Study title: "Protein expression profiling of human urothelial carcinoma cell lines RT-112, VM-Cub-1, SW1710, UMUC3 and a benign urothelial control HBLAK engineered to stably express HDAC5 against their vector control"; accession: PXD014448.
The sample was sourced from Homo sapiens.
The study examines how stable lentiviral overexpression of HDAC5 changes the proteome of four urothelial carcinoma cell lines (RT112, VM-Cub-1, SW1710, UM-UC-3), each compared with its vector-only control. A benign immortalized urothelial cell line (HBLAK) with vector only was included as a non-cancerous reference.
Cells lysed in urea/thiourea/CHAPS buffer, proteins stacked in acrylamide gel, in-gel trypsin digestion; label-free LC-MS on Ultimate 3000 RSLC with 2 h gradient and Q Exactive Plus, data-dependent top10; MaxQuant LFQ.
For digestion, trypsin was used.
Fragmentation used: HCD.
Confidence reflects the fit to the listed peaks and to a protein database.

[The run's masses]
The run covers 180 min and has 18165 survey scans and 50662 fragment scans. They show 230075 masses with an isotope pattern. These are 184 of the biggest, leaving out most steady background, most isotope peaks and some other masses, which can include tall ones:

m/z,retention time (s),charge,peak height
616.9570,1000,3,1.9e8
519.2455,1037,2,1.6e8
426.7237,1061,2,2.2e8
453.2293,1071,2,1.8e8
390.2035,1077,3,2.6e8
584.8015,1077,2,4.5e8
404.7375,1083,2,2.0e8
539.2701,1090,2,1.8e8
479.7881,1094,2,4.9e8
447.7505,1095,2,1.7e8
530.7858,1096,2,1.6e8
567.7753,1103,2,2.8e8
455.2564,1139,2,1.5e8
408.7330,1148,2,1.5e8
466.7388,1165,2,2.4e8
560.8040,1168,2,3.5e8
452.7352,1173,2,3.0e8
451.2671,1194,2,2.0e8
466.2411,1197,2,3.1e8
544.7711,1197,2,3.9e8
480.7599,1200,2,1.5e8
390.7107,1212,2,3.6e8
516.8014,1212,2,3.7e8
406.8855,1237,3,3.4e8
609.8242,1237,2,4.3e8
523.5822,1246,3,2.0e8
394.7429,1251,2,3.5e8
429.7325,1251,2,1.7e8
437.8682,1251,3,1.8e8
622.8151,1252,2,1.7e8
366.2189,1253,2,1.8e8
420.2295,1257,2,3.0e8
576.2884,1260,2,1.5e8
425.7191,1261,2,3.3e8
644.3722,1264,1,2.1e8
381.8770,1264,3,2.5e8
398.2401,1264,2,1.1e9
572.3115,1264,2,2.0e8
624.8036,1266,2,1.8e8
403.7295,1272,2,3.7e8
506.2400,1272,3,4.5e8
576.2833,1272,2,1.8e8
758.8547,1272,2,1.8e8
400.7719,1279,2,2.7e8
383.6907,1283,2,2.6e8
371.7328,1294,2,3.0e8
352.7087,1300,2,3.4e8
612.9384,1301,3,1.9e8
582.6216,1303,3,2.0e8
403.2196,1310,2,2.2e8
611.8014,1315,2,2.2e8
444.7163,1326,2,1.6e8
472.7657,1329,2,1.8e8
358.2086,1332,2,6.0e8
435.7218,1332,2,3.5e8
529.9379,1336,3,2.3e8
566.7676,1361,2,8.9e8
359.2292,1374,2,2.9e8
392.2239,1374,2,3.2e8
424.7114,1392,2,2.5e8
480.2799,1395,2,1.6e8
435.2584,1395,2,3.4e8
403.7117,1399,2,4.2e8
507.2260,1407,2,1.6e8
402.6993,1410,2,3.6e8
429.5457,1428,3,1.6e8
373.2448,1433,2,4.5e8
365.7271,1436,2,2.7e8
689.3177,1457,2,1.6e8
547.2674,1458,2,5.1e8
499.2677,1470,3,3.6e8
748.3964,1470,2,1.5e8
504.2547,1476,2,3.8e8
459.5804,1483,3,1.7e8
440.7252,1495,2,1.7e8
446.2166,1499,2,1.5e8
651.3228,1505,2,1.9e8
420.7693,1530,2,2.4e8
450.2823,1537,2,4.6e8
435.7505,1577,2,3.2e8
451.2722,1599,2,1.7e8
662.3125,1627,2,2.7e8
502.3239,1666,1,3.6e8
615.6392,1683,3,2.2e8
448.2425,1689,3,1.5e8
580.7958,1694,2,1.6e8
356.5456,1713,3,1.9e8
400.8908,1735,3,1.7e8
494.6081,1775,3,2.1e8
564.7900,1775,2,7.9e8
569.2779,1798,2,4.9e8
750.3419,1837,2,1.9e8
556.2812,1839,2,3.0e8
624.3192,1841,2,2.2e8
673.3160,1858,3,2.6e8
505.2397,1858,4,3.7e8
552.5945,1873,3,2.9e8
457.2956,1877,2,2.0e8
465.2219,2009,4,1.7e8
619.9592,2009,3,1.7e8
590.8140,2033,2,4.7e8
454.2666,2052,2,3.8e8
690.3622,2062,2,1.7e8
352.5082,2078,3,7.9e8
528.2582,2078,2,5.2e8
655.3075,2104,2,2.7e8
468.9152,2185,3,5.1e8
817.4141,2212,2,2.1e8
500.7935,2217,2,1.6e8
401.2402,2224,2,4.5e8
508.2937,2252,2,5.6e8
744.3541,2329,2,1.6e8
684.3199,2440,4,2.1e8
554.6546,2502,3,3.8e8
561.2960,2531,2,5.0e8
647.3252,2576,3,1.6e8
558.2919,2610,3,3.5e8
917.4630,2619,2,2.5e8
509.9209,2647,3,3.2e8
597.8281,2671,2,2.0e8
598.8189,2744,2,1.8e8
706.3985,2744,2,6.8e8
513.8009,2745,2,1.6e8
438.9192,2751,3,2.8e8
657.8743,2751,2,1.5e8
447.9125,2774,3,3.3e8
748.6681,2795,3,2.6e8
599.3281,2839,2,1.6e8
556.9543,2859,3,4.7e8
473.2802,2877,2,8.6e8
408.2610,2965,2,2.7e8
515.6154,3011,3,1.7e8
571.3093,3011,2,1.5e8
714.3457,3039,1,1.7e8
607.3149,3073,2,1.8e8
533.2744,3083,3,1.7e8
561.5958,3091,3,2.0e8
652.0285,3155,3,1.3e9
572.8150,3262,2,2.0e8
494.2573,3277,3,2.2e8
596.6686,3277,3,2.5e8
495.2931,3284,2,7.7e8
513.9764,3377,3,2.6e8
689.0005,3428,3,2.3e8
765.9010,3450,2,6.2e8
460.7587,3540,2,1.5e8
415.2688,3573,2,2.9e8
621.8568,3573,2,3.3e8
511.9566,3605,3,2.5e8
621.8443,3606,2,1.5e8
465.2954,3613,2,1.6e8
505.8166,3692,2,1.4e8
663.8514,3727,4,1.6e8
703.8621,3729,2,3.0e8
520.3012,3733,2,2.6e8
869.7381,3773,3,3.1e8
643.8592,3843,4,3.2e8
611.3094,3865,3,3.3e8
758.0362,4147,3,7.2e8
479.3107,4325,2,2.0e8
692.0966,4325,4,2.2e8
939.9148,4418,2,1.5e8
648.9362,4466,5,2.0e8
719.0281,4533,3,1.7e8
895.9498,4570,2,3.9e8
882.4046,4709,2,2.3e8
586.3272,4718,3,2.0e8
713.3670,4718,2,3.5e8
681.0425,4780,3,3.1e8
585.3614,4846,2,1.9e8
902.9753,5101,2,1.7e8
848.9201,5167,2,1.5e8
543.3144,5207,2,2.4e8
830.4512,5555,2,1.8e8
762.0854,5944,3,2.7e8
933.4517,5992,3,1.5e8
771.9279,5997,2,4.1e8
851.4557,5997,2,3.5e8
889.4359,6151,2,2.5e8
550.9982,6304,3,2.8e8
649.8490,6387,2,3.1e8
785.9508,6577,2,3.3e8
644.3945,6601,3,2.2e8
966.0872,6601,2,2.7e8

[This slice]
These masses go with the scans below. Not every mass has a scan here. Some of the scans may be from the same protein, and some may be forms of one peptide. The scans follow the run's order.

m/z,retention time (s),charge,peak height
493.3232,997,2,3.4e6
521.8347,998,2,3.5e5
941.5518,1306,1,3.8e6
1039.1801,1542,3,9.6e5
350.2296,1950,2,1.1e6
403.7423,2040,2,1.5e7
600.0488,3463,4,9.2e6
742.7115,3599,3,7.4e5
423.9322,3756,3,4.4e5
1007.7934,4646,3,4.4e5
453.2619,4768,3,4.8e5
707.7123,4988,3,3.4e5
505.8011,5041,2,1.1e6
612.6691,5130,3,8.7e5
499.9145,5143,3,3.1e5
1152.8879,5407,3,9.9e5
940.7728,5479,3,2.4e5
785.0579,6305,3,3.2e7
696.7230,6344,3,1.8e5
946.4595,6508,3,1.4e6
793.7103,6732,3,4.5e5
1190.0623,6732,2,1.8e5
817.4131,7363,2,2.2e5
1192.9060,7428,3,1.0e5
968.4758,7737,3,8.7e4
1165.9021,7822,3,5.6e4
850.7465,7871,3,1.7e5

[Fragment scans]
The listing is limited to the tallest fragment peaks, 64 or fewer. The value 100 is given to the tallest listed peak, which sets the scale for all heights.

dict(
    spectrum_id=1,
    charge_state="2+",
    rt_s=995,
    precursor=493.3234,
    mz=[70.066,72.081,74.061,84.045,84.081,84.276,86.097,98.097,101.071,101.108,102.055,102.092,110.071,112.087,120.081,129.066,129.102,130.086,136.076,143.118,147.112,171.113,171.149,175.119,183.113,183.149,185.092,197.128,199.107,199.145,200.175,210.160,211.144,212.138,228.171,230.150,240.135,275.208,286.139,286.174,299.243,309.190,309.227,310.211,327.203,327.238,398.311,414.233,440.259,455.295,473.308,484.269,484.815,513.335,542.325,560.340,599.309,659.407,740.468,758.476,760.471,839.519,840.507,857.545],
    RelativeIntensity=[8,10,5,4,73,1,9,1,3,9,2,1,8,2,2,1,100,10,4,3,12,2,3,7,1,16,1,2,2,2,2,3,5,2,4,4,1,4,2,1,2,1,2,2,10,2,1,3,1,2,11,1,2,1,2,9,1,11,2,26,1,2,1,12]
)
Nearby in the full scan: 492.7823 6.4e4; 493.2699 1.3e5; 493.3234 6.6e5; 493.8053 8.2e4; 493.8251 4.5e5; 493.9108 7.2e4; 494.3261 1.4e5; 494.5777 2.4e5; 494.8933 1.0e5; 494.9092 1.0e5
First choice: KVVVSPTKK
Probability correct: 0.99
Peak annotations: 147.112 -> y1 | 275.208 -> y2 | 473.308 -> y4 | 560.340 -> y5 | 659.407 -> y6 | 758.476 -> y7 | 857.545 -> y8 | 228.171 -> b2 | 327.238 -> b3 | 513.335 -> b5 | 129.102 -> y1-H2O | 130.086 -> y1-NH3 | 455.295 -> y4-H2O | 542.325 -> y5-H2O | 740.468 -> y7-H2O | 210.160 -> b2-H2O | 211.144 -> b2-NH3 | 309.227 -> b3-H2O | 310.211 -> b3-NH3 | 101.108 -> a1 | 200.175 -> a2 | 299.243 -> a3 | 484.815 -> precursor-NH3++ | 286.139 -> internal-SPT | 286.174 -> internal-VVS | 309.190 -> internal-PTK-H2O | 327.203 -> internal-PTK | 414.233 -> internal-SPTK | 70.066 -> imm P | 72.081 -> imm V | 74.061 -> imm T | 84.081 -> imm K-NH3

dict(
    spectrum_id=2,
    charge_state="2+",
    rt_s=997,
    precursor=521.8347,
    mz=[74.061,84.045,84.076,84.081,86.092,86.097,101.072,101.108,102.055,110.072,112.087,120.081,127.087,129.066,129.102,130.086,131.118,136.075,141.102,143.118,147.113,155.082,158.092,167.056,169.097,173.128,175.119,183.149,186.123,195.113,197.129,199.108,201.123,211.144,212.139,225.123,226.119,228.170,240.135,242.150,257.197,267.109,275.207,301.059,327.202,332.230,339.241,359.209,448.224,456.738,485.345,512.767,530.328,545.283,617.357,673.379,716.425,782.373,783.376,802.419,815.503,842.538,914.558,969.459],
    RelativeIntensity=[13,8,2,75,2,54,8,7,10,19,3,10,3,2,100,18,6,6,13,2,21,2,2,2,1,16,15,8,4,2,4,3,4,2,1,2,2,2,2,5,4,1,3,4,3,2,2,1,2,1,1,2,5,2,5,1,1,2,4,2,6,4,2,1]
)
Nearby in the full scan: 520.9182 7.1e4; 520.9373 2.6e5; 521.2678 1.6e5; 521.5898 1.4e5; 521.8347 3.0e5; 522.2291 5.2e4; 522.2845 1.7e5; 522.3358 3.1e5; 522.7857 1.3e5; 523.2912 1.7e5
First choice: KVVVSPTK[Carbamidomethyl]K
Probability correct: 0.30
Peak annotations: 147.113 -> y1 | 332.230 -> y2 | 530.328 -> y4 | 617.357 -> y5 | 716.425 -> y6 | 815.503 -> y7 | 914.558 -> y8 | 228.170 -> b2 | 129.102 -> y1-H2O | 130.086 -> y1-NH3 | 211.144 -> b2-NH3 | 101.108 -> a1 | 74.061 -> imm T | 84.081 -> imm K-NH3

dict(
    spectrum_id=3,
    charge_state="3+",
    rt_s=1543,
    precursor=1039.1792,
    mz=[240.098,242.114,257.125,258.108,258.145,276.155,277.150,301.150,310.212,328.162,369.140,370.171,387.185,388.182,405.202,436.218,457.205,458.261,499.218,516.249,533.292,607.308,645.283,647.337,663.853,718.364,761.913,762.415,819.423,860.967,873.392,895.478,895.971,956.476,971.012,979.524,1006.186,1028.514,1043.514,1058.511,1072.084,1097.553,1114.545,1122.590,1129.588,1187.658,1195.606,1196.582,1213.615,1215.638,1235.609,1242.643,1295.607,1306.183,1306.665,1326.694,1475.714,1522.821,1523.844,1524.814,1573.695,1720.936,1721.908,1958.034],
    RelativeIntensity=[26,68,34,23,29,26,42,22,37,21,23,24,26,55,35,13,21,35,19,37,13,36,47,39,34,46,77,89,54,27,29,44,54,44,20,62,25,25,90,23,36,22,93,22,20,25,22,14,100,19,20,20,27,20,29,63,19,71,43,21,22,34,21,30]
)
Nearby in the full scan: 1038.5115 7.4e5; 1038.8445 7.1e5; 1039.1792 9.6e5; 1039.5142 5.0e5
First choice: [Carbamyl]-TLNPSPAGWFVQQHPELELM[Oxidation]SSFRER
Probability correct: 0.35
Other contenders: DIGSKSDPLC[Carbamidomethyl]VLLQDVGGGSWAELGRTER [0.05]
Peak annotations, assuming the first: 1196.582 -> y19++ | 258.145 -> b2 | 1114.545 -> b10 | 1213.615 -> b11 | 1195.606 -> b11-H2O

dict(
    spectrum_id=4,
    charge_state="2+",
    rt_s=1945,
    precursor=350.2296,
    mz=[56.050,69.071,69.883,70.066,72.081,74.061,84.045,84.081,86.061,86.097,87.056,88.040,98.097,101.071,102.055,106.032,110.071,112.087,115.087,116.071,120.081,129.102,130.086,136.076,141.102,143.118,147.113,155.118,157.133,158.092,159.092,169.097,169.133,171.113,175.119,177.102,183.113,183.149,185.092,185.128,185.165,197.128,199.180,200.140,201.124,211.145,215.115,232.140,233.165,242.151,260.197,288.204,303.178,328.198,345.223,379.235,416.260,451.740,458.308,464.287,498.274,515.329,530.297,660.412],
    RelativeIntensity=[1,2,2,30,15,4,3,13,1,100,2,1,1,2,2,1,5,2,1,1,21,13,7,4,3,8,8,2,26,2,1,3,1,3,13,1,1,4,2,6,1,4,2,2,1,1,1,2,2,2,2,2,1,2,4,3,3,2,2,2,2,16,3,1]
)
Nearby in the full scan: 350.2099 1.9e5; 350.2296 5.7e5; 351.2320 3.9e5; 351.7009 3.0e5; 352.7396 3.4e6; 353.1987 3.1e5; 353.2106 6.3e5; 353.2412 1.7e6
First choice: ALGILGR
Probability correct: 0.40
Other contenders: LAGLIGR [0.20]
Peak annotations, assuming the first: 175.119 -> y1 | 232.140 -> y2 | 345.223 -> y3 | 458.308 -> y4 | 515.329 -> y5 | 185.128 -> b2 | 242.151 -> b3 | 158.092 -> y1-NH3 | 215.115 -> y2-NH3 | 328.198 -> y3-NH3 | 157.133 -> a2 | 143.118 -> internal-LG-CO | 171.113 -> internal-LG | 86.097 -> imm L/I | 112.087 -> imm R-NH3

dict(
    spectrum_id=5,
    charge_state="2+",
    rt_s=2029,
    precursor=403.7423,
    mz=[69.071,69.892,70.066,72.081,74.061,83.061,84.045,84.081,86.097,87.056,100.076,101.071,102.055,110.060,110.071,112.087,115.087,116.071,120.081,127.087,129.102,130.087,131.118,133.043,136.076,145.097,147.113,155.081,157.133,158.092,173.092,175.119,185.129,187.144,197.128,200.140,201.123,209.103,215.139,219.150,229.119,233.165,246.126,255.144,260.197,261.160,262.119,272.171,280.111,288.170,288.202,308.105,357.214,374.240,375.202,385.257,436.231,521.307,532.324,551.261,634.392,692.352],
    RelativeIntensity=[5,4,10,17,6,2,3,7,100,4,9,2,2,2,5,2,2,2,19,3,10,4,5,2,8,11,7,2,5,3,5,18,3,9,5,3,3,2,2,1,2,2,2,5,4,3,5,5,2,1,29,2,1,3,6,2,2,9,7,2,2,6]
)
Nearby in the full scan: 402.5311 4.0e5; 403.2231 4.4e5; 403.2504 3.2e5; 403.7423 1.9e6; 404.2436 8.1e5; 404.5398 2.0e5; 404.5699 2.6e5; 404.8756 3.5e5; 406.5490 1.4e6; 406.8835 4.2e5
First choice: ATIFNLK
Probability correct: 0.99
Peak annotations: 147.113 -> y1 | 260.197 -> y2 | 374.240 -> y3 | 521.307 -> y4 | 261.160 -> y4++ | 634.392 -> y5 | 173.092 -> b2 | 129.102 -> y1-H2O | 130.087 -> y1-NH3 | 357.214 -> y3-NH3 | 155.081 -> b2-H2O | 145.097 -> a2 | 187.144 -> internal-TI-CO | 197.128 -> internal-TI-H2O | 215.139 -> internal-TI | 262.119 -> internal-FN | 375.202 -> internal-IFN | 74.061 -> imm T | 84.081 -> imm K-NH3 | 86.097 -> imm L/I | 87.056 -> imm N | 120.081 -> imm F

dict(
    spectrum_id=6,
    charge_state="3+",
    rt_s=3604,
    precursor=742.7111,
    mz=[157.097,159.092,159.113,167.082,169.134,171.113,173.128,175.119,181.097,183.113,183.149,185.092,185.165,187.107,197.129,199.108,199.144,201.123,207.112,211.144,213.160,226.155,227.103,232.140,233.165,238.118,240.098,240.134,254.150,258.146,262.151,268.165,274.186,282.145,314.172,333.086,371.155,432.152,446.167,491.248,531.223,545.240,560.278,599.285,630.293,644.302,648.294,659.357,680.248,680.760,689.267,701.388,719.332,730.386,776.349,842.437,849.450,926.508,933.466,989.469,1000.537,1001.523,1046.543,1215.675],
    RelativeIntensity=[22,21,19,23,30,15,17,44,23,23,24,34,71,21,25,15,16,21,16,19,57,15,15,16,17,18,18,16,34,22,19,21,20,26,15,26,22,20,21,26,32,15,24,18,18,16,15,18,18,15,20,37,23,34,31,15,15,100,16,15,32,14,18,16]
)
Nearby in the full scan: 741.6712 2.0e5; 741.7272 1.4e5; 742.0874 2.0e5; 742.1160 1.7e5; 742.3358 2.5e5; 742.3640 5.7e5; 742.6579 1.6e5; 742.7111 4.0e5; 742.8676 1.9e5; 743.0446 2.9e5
First choice: FSGVAGEAPSNPSVPVAVSSGPGR
Probability correct: 0.90
Peak annotations: 175.119 -> y1 | 232.140 -> y2 | 560.278 -> y6 | 659.357 -> y7 | 730.386 -> y8 | 926.508 -> y10 | 648.294 -> b7 | 719.332 -> b8 | 630.293 -> b7-H2O | 207.112 -> a2 | 240.134 -> internal-AVS-H2O | 258.146 -> internal-AVS | 268.165 -> internal-PVA

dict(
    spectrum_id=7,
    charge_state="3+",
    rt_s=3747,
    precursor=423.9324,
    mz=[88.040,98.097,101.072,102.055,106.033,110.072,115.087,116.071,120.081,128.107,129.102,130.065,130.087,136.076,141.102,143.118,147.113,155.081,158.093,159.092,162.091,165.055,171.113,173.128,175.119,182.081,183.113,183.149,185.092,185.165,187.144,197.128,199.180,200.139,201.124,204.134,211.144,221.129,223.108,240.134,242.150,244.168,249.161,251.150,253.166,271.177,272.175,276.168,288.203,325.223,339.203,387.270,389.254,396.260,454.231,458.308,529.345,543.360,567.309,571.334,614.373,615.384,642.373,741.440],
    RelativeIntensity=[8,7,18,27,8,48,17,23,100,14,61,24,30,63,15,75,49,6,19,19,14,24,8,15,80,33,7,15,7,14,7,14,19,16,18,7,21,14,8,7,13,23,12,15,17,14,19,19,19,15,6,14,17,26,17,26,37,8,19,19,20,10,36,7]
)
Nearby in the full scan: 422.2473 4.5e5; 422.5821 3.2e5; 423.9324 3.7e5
First choice: [Carbamidomethyl]-IRPFAVAAVLR
Probability correct: 0.65
Peak annotations: 175.119 -> y1 | 288.203 -> y2 | 387.270 -> y3 | 458.308 -> y4 | 529.345 -> y5 | 171.113 -> b1 | 571.334 -> b4 | 642.373 -> b5 | 741.440 -> b6 | 158.093 -> y1-NH3 | 271.177 -> y2-NH3 | 143.118 -> a1 | 614.373 -> a5 | 242.150 -> internal-AVA | 120.081 -> imm F

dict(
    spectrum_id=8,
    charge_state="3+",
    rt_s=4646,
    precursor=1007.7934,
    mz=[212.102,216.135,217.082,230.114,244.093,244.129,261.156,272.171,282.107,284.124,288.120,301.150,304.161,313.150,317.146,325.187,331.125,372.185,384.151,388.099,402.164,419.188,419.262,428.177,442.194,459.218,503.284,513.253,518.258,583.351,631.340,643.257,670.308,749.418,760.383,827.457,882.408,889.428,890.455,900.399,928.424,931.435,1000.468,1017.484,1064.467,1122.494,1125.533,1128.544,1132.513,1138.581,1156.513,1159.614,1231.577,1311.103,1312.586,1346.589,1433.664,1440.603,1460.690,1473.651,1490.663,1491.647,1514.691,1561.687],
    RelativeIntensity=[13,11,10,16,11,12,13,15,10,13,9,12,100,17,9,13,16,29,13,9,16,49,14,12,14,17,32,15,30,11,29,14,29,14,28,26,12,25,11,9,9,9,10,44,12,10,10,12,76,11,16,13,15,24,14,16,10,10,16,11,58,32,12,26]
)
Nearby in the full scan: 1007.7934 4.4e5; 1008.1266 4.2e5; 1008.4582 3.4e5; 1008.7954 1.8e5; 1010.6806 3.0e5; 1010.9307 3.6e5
First choice: TAQASPNTELDFGGAAGSDVDQEEIVDER
Probability correct: 0.98
Peak annotations: 304.161 -> y2 | 419.188 -> y3 | 518.258 -> y4 | 631.340 -> y5 | 760.383 -> y6 | 889.428 -> y7 | 1017.484 -> y8 | 1132.513 -> y9 | 1231.577 -> y10 | 1346.589 -> y11 | 1433.664 -> y12 | 1490.663 -> y13 | 1561.687 -> y14 | 301.150 -> b3 | 372.185 -> b4 | 459.218 -> b5 | 670.308 -> b7 | 900.399 -> b9 | 1460.690 -> b15 | 402.164 -> y3-NH3 | 1000.468 -> y8-NH3 | 1473.651 -> y13-NH3 | 284.124 -> b3-NH3 | 442.194 -> b5-NH3 | 882.408 -> b9-H2O | 1514.691 -> b16-NH3 | 212.102 -> internal-PN | 244.093 -> internal-DQ | 313.150 -> internal-PNT | 331.125 -> internal-AGSD

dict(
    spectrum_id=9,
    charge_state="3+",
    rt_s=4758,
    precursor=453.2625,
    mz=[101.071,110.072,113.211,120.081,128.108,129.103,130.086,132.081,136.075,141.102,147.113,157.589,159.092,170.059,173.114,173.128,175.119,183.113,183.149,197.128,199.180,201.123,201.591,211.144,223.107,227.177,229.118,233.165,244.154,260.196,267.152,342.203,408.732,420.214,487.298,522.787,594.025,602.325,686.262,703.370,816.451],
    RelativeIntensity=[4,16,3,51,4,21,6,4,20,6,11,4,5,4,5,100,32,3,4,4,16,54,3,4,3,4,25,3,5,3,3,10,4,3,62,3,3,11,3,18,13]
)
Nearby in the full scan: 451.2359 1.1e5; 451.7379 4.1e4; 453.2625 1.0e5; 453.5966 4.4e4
First choice: SLLDILTDPSKR
Probability correct: 0.99
Peak annotations: 175.119 -> y1 | 487.298 -> y4 | 244.154 -> y4++ | 602.325 -> y5 | 703.370 -> y6 | 816.451 -> y7 | 408.732 -> y7++ | 522.787 -> y9++ | 201.123 -> b2 | 183.113 -> b2-H2O | 173.128 -> a2 | 199.180 -> internal-LL-CO | 227.177 -> internal-LL | 229.118 -> internal-LD | 342.203 -> internal-LLD

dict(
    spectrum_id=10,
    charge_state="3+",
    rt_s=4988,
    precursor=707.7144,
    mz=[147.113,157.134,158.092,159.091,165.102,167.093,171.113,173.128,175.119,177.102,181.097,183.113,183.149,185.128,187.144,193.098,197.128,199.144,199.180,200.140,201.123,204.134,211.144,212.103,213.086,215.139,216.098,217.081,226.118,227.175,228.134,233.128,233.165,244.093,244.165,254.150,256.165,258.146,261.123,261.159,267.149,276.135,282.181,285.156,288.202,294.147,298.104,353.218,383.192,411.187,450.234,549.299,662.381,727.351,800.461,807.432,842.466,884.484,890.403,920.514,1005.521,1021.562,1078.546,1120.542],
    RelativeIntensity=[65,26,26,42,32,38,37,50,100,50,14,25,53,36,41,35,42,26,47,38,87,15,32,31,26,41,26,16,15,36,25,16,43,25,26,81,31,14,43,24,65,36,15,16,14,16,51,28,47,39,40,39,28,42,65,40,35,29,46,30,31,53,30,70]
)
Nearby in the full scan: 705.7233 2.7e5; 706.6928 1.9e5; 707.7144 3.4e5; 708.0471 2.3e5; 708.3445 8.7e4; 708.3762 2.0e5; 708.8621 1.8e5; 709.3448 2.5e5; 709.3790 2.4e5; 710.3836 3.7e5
First choice: H[Carbamidomethyl]SQFIGYPITLFVEKER
Probability correct: 0.15
Other contenders: [Carbamidomethyl]-HSQFIGYPITLFVEKER [0.15]
Peak annotations, assuming the first: 175.119 -> y1 | 807.432 -> y6 | 920.514 -> y7 | 1021.562 -> y8 | 727.351 -> b6 | 890.403 -> b7 | 158.092 -> y1-NH3 | 167.093 -> a1

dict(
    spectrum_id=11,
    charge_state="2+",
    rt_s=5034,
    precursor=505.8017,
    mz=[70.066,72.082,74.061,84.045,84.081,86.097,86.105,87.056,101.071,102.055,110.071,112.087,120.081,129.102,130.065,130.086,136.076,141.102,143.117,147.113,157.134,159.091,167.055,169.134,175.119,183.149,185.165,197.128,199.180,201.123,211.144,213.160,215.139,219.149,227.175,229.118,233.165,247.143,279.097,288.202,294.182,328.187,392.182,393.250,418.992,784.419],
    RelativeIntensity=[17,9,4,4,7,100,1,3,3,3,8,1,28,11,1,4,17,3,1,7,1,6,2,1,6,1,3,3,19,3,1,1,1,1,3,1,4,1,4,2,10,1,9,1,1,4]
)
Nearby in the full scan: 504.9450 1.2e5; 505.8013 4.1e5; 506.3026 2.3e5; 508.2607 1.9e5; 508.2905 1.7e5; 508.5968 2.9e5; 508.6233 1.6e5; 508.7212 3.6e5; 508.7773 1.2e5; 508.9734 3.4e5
First choice: LLYDIVFK
Probability correct: 0.95
Peak annotations: 147.113 -> y1 | 294.182 -> y2 | 393.250 -> y3 | 784.419 -> y6 | 227.175 -> b2 | 129.102 -> y1-H2O | 130.086 -> y1-NH3 | 199.180 -> a2 | 185.165 -> internal-IV-CO | 201.123 -> internal-DI-CO | 213.160 -> internal-IV | 219.149 -> internal-VF-CO | 229.118 -> internal-DI | 247.143 -> internal-VF | 279.097 -> internal-YD | 328.187 -> internal-DIV | 392.182 -> internal-LYD | 72.082 -> imm V | 84.081 -> imm K-NH3 | 86.097 -> imm L/I | 120.081 -> imm F | 136.076 -> imm Y

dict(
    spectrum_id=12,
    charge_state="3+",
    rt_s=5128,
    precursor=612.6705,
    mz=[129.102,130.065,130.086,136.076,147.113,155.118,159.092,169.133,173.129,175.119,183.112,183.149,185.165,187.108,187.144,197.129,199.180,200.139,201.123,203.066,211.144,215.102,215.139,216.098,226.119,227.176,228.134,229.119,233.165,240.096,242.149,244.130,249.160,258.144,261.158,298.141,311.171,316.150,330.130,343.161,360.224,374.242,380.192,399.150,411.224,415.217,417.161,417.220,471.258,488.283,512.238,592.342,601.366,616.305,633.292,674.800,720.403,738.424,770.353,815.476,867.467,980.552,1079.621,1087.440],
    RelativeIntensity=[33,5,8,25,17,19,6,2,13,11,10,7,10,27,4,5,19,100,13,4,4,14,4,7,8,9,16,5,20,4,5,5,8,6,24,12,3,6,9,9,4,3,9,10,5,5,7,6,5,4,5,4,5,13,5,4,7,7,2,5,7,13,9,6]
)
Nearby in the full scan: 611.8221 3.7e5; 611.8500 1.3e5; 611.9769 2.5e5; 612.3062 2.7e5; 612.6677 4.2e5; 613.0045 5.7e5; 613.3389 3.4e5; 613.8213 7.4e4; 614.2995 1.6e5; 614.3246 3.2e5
First choice: no reliable match
A peptide near this m/z would explain some peaks: ILFIFIDSDHTDNQR (3+, m/z 611.98): 175.119 -> y1 | 227.176 -> b2 | 374.242 -> b3 | 417.220 -> y3 | 633.292 -> y5 | 770.353 -> y6 | 1087.440 -> y9

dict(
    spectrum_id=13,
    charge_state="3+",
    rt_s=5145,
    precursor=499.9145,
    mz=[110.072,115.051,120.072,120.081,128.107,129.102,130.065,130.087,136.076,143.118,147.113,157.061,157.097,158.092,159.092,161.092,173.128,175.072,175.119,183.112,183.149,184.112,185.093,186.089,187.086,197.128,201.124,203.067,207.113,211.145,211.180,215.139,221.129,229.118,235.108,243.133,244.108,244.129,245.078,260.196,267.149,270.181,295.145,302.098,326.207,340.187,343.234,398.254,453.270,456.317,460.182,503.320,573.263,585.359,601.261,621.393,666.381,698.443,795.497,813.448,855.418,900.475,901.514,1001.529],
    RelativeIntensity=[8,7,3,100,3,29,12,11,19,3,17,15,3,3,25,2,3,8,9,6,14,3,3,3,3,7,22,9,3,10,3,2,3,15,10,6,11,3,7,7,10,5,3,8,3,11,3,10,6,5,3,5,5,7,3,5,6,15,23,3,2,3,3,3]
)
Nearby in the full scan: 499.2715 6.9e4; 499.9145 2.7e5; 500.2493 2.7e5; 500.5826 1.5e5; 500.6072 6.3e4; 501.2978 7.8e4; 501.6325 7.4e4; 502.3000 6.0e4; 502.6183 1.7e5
First choice: SDFFTSFYDKLK
Probability correct: 0.99
Peak annotations: 147.113 -> y1 | 260.196 -> y2 | 503.320 -> y4 | 666.381 -> y5 | 813.448 -> y6 | 900.475 -> y7 | 1001.529 -> y8 | 203.067 -> b2 | 129.102 -> y1-H2O | 130.087 -> y1-NH3 | 175.072 -> a2 | 120.081 -> imm F | 136.076 -> imm Y

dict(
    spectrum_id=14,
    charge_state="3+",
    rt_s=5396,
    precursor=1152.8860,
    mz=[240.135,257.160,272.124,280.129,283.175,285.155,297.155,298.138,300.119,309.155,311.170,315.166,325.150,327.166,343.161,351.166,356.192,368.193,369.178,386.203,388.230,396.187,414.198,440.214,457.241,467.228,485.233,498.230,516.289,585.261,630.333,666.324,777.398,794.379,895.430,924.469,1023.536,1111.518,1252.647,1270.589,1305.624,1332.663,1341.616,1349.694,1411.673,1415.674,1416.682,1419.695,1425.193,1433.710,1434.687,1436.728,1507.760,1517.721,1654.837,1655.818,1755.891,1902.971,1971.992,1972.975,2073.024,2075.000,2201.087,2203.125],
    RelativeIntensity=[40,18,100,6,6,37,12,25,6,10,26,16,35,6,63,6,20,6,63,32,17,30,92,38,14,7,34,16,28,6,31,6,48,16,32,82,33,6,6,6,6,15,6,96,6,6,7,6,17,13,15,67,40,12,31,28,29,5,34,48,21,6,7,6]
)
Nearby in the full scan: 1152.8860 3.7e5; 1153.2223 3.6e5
First choice: NASLASSNNDLQVAEEQYQRLMAKVEDM[Oxidation]QR picked at isotope +2
Probability correct: 0.35
Other contenders: NASLASSNNDLQVAEEQYQRLM[Oxidation]AKVEDMQR picked at isotope +2 [0.25]
Peak annotations, assuming the first: 386.203 -> b4 | 457.241 -> b5 | 1111.518 -> y18-H2O++ | 368.193 -> b4-H2O | 369.178 -> b4-NH3 | 440.214 -> b5-NH3

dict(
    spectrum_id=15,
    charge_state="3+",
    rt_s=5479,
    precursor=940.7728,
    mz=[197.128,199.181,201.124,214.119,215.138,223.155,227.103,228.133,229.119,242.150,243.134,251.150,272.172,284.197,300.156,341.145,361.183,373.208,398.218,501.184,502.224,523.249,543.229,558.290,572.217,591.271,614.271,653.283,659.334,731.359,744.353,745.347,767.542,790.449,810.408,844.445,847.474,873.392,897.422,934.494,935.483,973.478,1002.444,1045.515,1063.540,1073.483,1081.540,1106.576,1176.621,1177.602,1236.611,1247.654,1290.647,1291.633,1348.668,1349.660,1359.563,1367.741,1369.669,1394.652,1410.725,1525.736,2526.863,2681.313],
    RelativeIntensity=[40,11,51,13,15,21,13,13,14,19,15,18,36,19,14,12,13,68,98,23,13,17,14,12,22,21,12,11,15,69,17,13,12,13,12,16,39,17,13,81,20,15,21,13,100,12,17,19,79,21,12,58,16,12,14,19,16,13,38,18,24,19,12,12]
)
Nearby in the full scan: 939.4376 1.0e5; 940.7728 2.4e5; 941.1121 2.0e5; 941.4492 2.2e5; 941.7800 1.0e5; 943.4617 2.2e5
First choice: SREEIEEEANGDIFDIEIGVSDPEK
Probability correct: 0.90
Peak annotations: 373.208 -> y3 | 731.359 -> y7 | 844.445 -> y8 | 973.478 -> y9 | 1348.668 -> y12 | 502.224 -> b4 | 744.353 -> b6 | 873.392 -> b7 | 1002.444 -> b8 | 1073.483 -> b9 | 1359.563 -> b12 | 614.271 -> b11-NH3++ | 1349.660 -> y12 M+1
Apparently also in the isolation window: IGLADYALESGGASVISTR (2+, m/z 940.49): 284.197 -> b3 | 934.494 -> y10 | 1063.540 -> y11 | 1176.621 -> y12 | 1247.654 -> y13 | 1410.725 -> y14

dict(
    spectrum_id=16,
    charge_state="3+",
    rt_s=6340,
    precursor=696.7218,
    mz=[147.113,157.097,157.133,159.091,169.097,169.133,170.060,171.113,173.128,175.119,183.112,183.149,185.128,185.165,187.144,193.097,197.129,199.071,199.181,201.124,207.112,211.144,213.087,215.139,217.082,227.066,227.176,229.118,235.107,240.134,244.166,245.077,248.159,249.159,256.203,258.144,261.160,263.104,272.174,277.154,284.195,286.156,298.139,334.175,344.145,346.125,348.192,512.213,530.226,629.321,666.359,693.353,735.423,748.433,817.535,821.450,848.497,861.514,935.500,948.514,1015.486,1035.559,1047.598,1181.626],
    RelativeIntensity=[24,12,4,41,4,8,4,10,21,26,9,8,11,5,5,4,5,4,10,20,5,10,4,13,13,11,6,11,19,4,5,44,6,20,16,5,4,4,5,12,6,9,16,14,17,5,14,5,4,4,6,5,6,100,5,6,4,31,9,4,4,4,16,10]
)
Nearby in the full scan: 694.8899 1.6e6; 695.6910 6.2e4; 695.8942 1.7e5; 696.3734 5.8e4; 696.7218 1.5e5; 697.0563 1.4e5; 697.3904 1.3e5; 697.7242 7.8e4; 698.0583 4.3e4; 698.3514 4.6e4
First choice: IGYIYALLFVNKNFGVEK
Probability correct: 0.90
Peak annotations: 147.113 -> y1 | 693.353 -> y6 | 821.450 -> y7 | 935.500 -> y8 | 1181.626 -> y10 | 171.113 -> b2 | 334.175 -> b3 | 258.144 -> y2-H2O

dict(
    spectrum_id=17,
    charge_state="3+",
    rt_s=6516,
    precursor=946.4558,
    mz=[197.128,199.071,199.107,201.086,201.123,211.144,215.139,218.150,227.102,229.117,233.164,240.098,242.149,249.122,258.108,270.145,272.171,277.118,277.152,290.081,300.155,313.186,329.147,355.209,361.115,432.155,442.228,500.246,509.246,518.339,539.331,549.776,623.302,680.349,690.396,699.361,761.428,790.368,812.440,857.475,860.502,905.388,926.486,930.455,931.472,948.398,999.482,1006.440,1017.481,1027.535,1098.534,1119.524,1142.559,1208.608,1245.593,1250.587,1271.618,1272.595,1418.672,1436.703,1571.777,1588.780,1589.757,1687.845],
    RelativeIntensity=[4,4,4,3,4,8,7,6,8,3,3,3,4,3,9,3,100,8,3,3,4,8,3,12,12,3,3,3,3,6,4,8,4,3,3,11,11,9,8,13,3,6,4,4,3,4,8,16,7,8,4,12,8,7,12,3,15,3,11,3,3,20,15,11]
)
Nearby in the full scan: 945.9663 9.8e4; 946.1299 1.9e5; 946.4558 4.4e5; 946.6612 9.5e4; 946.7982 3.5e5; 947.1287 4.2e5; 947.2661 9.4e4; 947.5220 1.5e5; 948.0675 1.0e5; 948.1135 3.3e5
First choice: TPVVQEFESVELSC[Carbamidomethyl]IITDSQTSDPR
Probability correct: 0.90
Peak annotations: 272.171 -> y2 | 790.368 -> y7 | 905.388 -> y8 | 1006.440 -> y9 | 1119.524 -> y10 | 199.107 -> b2 | 930.455 -> b8 | 1017.481 -> b9 | 1245.593 -> b11 | 999.482 -> b9-H2O | 1098.534 -> b10-H2O

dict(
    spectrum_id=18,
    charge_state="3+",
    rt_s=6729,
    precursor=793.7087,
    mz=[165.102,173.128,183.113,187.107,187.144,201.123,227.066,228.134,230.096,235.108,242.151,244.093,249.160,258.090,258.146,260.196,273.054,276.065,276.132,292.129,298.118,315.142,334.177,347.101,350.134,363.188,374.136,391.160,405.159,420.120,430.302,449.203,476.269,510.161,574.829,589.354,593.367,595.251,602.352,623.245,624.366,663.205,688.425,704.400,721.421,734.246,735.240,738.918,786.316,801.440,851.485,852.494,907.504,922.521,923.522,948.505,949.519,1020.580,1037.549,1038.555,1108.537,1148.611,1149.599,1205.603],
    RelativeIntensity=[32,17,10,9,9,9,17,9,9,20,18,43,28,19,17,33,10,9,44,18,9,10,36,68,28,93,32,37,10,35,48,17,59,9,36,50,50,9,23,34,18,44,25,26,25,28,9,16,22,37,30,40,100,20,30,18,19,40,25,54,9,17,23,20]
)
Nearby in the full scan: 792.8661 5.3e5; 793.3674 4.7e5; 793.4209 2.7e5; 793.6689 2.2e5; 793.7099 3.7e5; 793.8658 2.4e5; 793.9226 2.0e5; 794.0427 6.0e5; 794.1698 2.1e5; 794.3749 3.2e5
First choice: YLC[Carbamidomethyl]DAYQC[Carbamidomethyl]ADVIWQYGLLK
Probability correct: 0.99
Peak annotations: 260.196 -> y2 | 187.144 -> y3++ | 430.302 -> y4 | 593.367 -> y5 | 721.421 -> y6 | 907.504 -> y7 | 1020.580 -> y8 | 1108.537 -> y18++ | 623.245 -> b5 | 786.316 -> b6 | 704.400 -> y6-NH3 | 249.160 -> a2 | 595.251 -> a5 | 334.177 -> internal-YGL | 347.101 -> internal-C[Carbamidomethyl]DA | 350.134 -> internal-DAY | 510.161 -> internal-C[Carbamidomethyl]DAY

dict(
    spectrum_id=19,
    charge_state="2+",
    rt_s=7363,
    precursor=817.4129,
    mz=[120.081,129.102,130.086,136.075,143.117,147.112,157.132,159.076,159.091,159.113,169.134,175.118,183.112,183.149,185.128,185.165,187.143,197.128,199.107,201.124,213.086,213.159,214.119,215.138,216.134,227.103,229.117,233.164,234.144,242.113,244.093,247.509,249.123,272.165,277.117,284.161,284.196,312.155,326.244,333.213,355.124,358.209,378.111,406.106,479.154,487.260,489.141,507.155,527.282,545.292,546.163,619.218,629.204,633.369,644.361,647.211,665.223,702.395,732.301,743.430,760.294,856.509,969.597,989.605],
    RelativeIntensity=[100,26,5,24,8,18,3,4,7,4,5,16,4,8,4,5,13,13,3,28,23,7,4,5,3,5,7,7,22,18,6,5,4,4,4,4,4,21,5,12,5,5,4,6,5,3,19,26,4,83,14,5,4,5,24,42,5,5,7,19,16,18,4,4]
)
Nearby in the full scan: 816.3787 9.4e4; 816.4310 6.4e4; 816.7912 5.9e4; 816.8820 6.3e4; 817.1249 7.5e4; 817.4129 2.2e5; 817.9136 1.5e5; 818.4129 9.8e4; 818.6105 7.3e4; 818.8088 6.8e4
First choice: C[Pyro-carbamidomethyl]DFTGTLIVVPDVSK
Probability correct: 0.70
Peak annotations: 147.112 -> y1 | 234.144 -> y2 | 333.213 -> y3 | 545.292 -> y5 | 644.361 -> y6 | 743.430 -> y7 | 856.509 -> y8 | 969.597 -> y9 | 406.106 -> b3 | 507.155 -> b4 | 665.223 -> b6 | 129.102 -> y1-H2O | 130.086 -> y1-NH3 | 216.134 -> y2-H2O | 527.282 -> y5-H2O | 489.141 -> b4-H2O | 546.163 -> b5-H2O | 647.211 -> b6-H2O | 760.294 -> b7-H2O | 378.111 -> a3 | 159.076 -> internal-TG | 169.134 -> internal-VP-CO | 185.165 -> internal-IV-CO | 187.143 -> internal-TL-CO | 197.128 -> internal-VP | 213.086 -> internal-PD | 213.159 -> internal-IV | 215.138 -> internal-TL | 249.123 -> internal-FT | 312.155 -> internal-VPD | 326.244 -> internal-LIV | 120.081 -> imm F

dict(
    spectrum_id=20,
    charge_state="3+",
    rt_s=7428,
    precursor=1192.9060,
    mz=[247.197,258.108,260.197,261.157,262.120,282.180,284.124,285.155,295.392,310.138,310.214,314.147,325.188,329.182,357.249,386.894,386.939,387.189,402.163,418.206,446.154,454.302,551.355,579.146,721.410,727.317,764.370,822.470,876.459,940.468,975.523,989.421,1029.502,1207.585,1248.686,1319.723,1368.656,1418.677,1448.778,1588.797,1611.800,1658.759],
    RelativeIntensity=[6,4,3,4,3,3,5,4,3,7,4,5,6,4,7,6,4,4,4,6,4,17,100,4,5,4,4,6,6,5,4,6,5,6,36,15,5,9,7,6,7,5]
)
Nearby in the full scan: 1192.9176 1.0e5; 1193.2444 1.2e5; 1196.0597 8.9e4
First choice: DSDQFEWVTIEQSGELVYEAPETVAAEPPPIK picked at isotope +2
Probability correct: 0.60
Other contenders: DSDQFEWVTIEQ[Deamidated]SGELVYEAPETVAAEPPPIK picked at isotope +1 [0.25]
Peak annotations, assuming the first: 260.197 -> y2 | 357.249 -> y3 | 454.302 -> y4 | 551.355 -> y5 | 822.470 -> y8 | 1248.686 -> y12 | 1319.723 -> y13 | 1448.778 -> y14 | 446.154 -> b4 | 258.108 -> internal-EQ | 387.189 -> internal-SGEL | 402.163 -> internal-EQSG

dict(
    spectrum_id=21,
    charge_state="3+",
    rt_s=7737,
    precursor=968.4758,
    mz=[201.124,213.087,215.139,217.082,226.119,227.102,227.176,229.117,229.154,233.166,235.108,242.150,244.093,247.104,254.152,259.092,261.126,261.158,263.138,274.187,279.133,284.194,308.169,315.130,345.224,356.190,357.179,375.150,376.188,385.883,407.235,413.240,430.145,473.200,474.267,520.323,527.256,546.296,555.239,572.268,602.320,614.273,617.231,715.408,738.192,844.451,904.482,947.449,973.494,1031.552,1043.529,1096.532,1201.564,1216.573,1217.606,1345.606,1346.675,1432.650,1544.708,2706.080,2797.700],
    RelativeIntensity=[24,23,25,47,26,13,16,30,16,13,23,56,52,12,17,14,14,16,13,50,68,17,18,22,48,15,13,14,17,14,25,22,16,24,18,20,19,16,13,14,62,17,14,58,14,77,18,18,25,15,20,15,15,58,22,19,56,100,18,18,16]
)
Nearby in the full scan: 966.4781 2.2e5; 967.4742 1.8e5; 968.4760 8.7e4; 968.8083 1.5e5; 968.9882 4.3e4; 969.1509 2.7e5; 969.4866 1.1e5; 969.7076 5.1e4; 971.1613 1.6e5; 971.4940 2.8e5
First choice: SEANAVFDILAVLQSEDQEEIQEAVR
Probability correct: 0.90
Peak annotations: 274.187 -> y2 | 345.224 -> y3 | 474.267 -> y4 | 602.320 -> y5 | 715.408 -> y6 | 844.451 -> y7 | 973.494 -> y8 | 1216.573 -> y10 | 1345.606 -> y11 | 1432.650 -> y12 | 217.082 -> b2 | 473.200 -> b5 | 572.268 -> b6 | 947.449 -> b9 | 555.239 -> b6-NH3 | 284.194 -> internal-LAV | 315.130 -> internal-EAN | 356.190 -> internal-ANAV | 376.188 -> internal-FDI | 413.240 -> internal-DILA

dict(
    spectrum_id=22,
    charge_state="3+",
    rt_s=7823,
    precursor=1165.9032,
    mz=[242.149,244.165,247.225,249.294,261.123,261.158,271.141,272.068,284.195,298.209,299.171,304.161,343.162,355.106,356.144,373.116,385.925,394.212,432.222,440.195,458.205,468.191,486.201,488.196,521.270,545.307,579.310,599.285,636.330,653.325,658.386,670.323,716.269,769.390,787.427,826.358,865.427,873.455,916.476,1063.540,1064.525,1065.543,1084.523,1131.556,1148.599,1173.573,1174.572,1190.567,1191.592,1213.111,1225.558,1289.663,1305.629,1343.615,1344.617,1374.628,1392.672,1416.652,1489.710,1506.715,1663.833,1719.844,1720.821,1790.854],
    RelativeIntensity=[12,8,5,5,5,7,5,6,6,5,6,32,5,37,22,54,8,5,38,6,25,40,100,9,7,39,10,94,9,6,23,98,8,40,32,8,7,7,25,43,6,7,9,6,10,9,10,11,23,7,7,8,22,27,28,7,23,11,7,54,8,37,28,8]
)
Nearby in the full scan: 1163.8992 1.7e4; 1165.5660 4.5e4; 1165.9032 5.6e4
First choice: C[Carbamidomethyl]Q[Deamidated]TLLAVLQTSSTGNEAGGVNSNQFEELLQER picked at isotope +1
Probability correct: 0.40
Other contenders: C[Carbamidomethyl]QTLLAVLQTSSTGNEAGGVNSNQFEELLQER picked at isotope +2 [0.35]; QC[Carbamidomethyl]TLLAVLQTSSTGNEAGGVNSNQFEELLQER picked at isotope +2 [0.10]
Peak annotations, assuming the first: 304.161 -> y2 | 432.222 -> y3 | 545.307 -> y4 | 658.386 -> y5 | 787.427 -> y6 | 394.212 -> y6++ | 916.476 -> y7 | 1063.540 -> y8 | 1191.592 -> y9 | 1305.629 -> y10 | 653.325 -> y10++ | 1392.672 -> y11 | 1506.715 -> y12 | 1719.844 -> y15 | 1790.854 -> y16 | 1173.573 -> y9-H2O | 1174.572 -> y9-NH3 | 1489.710 -> y12-NH3 | 1225.558 -> y23-NH3++ | 272.068 -> b2-H2O | 373.116 -> b3-H2O | 486.201 -> b4-H2O | 599.285 -> b5-H2O | 670.323 -> b6-H2O | 769.390 -> b7-H2O | 242.149 -> internal-LQ | 271.141 -> internal-GVN | 284.195 -> internal-LAV

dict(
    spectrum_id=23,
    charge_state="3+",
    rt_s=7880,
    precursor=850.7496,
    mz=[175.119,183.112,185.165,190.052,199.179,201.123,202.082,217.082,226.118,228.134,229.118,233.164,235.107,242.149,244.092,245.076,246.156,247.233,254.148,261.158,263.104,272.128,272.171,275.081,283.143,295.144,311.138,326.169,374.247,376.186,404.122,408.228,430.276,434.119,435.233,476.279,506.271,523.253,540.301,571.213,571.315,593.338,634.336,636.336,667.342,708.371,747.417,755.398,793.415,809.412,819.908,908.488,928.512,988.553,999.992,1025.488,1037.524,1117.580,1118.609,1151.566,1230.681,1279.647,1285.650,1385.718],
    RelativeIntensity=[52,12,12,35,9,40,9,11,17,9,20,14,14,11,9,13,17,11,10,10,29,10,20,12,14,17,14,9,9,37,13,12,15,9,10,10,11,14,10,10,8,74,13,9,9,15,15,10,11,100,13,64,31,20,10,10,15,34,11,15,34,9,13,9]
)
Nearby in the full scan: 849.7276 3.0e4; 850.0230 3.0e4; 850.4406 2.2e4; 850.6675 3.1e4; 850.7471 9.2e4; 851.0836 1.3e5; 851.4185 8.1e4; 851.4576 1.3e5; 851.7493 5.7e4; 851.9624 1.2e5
First choice: FDLFFILVDEC[Carbamidomethyl]NEVTDYAIAR
Probability correct: 0.98
Peak annotations: 175.119 -> y1 | 246.156 -> y2 | 430.276 -> y4 | 593.338 -> y5 | 708.371 -> y6 | 809.412 -> y7 | 908.488 -> y8 | 1037.524 -> y9 | 1151.566 -> y10 | 263.104 -> b2 | 376.186 -> b3 | 523.253 -> b4 | 235.107 -> a2 | 404.122 -> internal-EC[Carbamidomethyl]N | 408.228 -> internal-LFF
Apparently also in the isolation window: DLATALEQLLQAYPR (2+, m/z 851.46): 229.118 -> b2 | 272.171 -> y2 | 435.233 -> y3 | 506.271 -> y4 | 747.417 -> y6 | 988.553 -> y8 | 1230.681 -> y10

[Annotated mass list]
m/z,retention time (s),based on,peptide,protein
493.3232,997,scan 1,KVVVSPTKK,NCL
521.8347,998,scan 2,KVVVSPTK[Carbamidomethyl]K (only a guess),"NCL, if the peptide is right"
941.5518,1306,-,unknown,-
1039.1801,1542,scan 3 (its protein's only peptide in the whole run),[Carbamyl]-TLNPSPAGWFVQQHPELELM[Oxidation]SSFRER (only a guess),"STK11IP, if the peptide is right (rests on one peptide)"
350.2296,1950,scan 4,ALGILGR (only a guess),-
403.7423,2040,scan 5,ATIFNLK,EIF2A
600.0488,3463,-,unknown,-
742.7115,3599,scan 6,FSGVAGEAPSNPSVPVAVSSGPGR,FHOD1
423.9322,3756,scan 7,[Carbamidomethyl]-IRPFAVAAVLR (uncertain),"FARSB, if the peptide is right"
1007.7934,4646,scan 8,TAQASPNTELDFGGAAGSDVDQEEIVDER,RNF14
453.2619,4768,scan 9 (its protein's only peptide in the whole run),SLLDILTDPSKR,MED15 (rests on one peptide)
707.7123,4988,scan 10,H[Carbamidomethyl]SQFIGYPITLFVEKER (only a guess),"HSP90AA1, if the peptide is right"
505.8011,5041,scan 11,LLYDIVFK,SP100
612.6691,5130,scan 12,unknown,-
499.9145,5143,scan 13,SDFFTSFYDKLK,PAPOLA
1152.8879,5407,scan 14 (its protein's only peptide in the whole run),NASLASSNNDLQVAEEQYQRLMAKVEDM[Oxidation]QR picked at isotope +2 (only a guess),"GOLGA3, if the peptide is right (rests on one peptide)"
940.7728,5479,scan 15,SREEIEEEANGDIFDIEIGVSDPEK,SNX2
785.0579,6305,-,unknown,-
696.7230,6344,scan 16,IGYIYALLFVNKNFGVEK,LANCL1
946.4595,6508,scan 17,TPVVQEFESVELSC[Carbamidomethyl]IITDSQTSDPR,JAM3
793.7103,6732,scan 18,YLC[Carbamidomethyl]DAYQC[Carbamidomethyl]ADVIWQYGLLK,LANCL1
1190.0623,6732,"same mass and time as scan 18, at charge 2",YLC[Carbamidomethyl]DAYQC[Carbamidomethyl]ADVIWQYGLLK,LANCL1
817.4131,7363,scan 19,C[Pyro-carbamidomethyl]DFTGTLIVVPDVSK (uncertain),"MCM6, if the peptide is right"
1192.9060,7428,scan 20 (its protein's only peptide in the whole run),DSDQFEWVTIEQSGELVYEAPETVAAEPPPIK picked at isotope +2 (uncertain),BIRC6 (rests on one peptide)
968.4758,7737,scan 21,SEANAVFDILAVLQSEDQEEIQEAVR,NOC4L
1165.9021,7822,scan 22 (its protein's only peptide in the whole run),C[Carbamidomethyl]Q[Deamidated]TLLAVLQTSSTGNEAGGVNSNQFEELLQER picked at isotope +1 (only a guess),"TRIP11, if the peptide is right (rests on one peptide)"
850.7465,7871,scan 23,FDLFFILVDEC[Carbamidomethyl]NEVTDYAIAR,MCM6

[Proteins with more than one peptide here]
- Scans 16 and 18: 2 peptides of Glutathione S-transferase LANCL1 (LANCL1, O43813). These scans cover residues 156-173 and 298-316 of its 399 residues.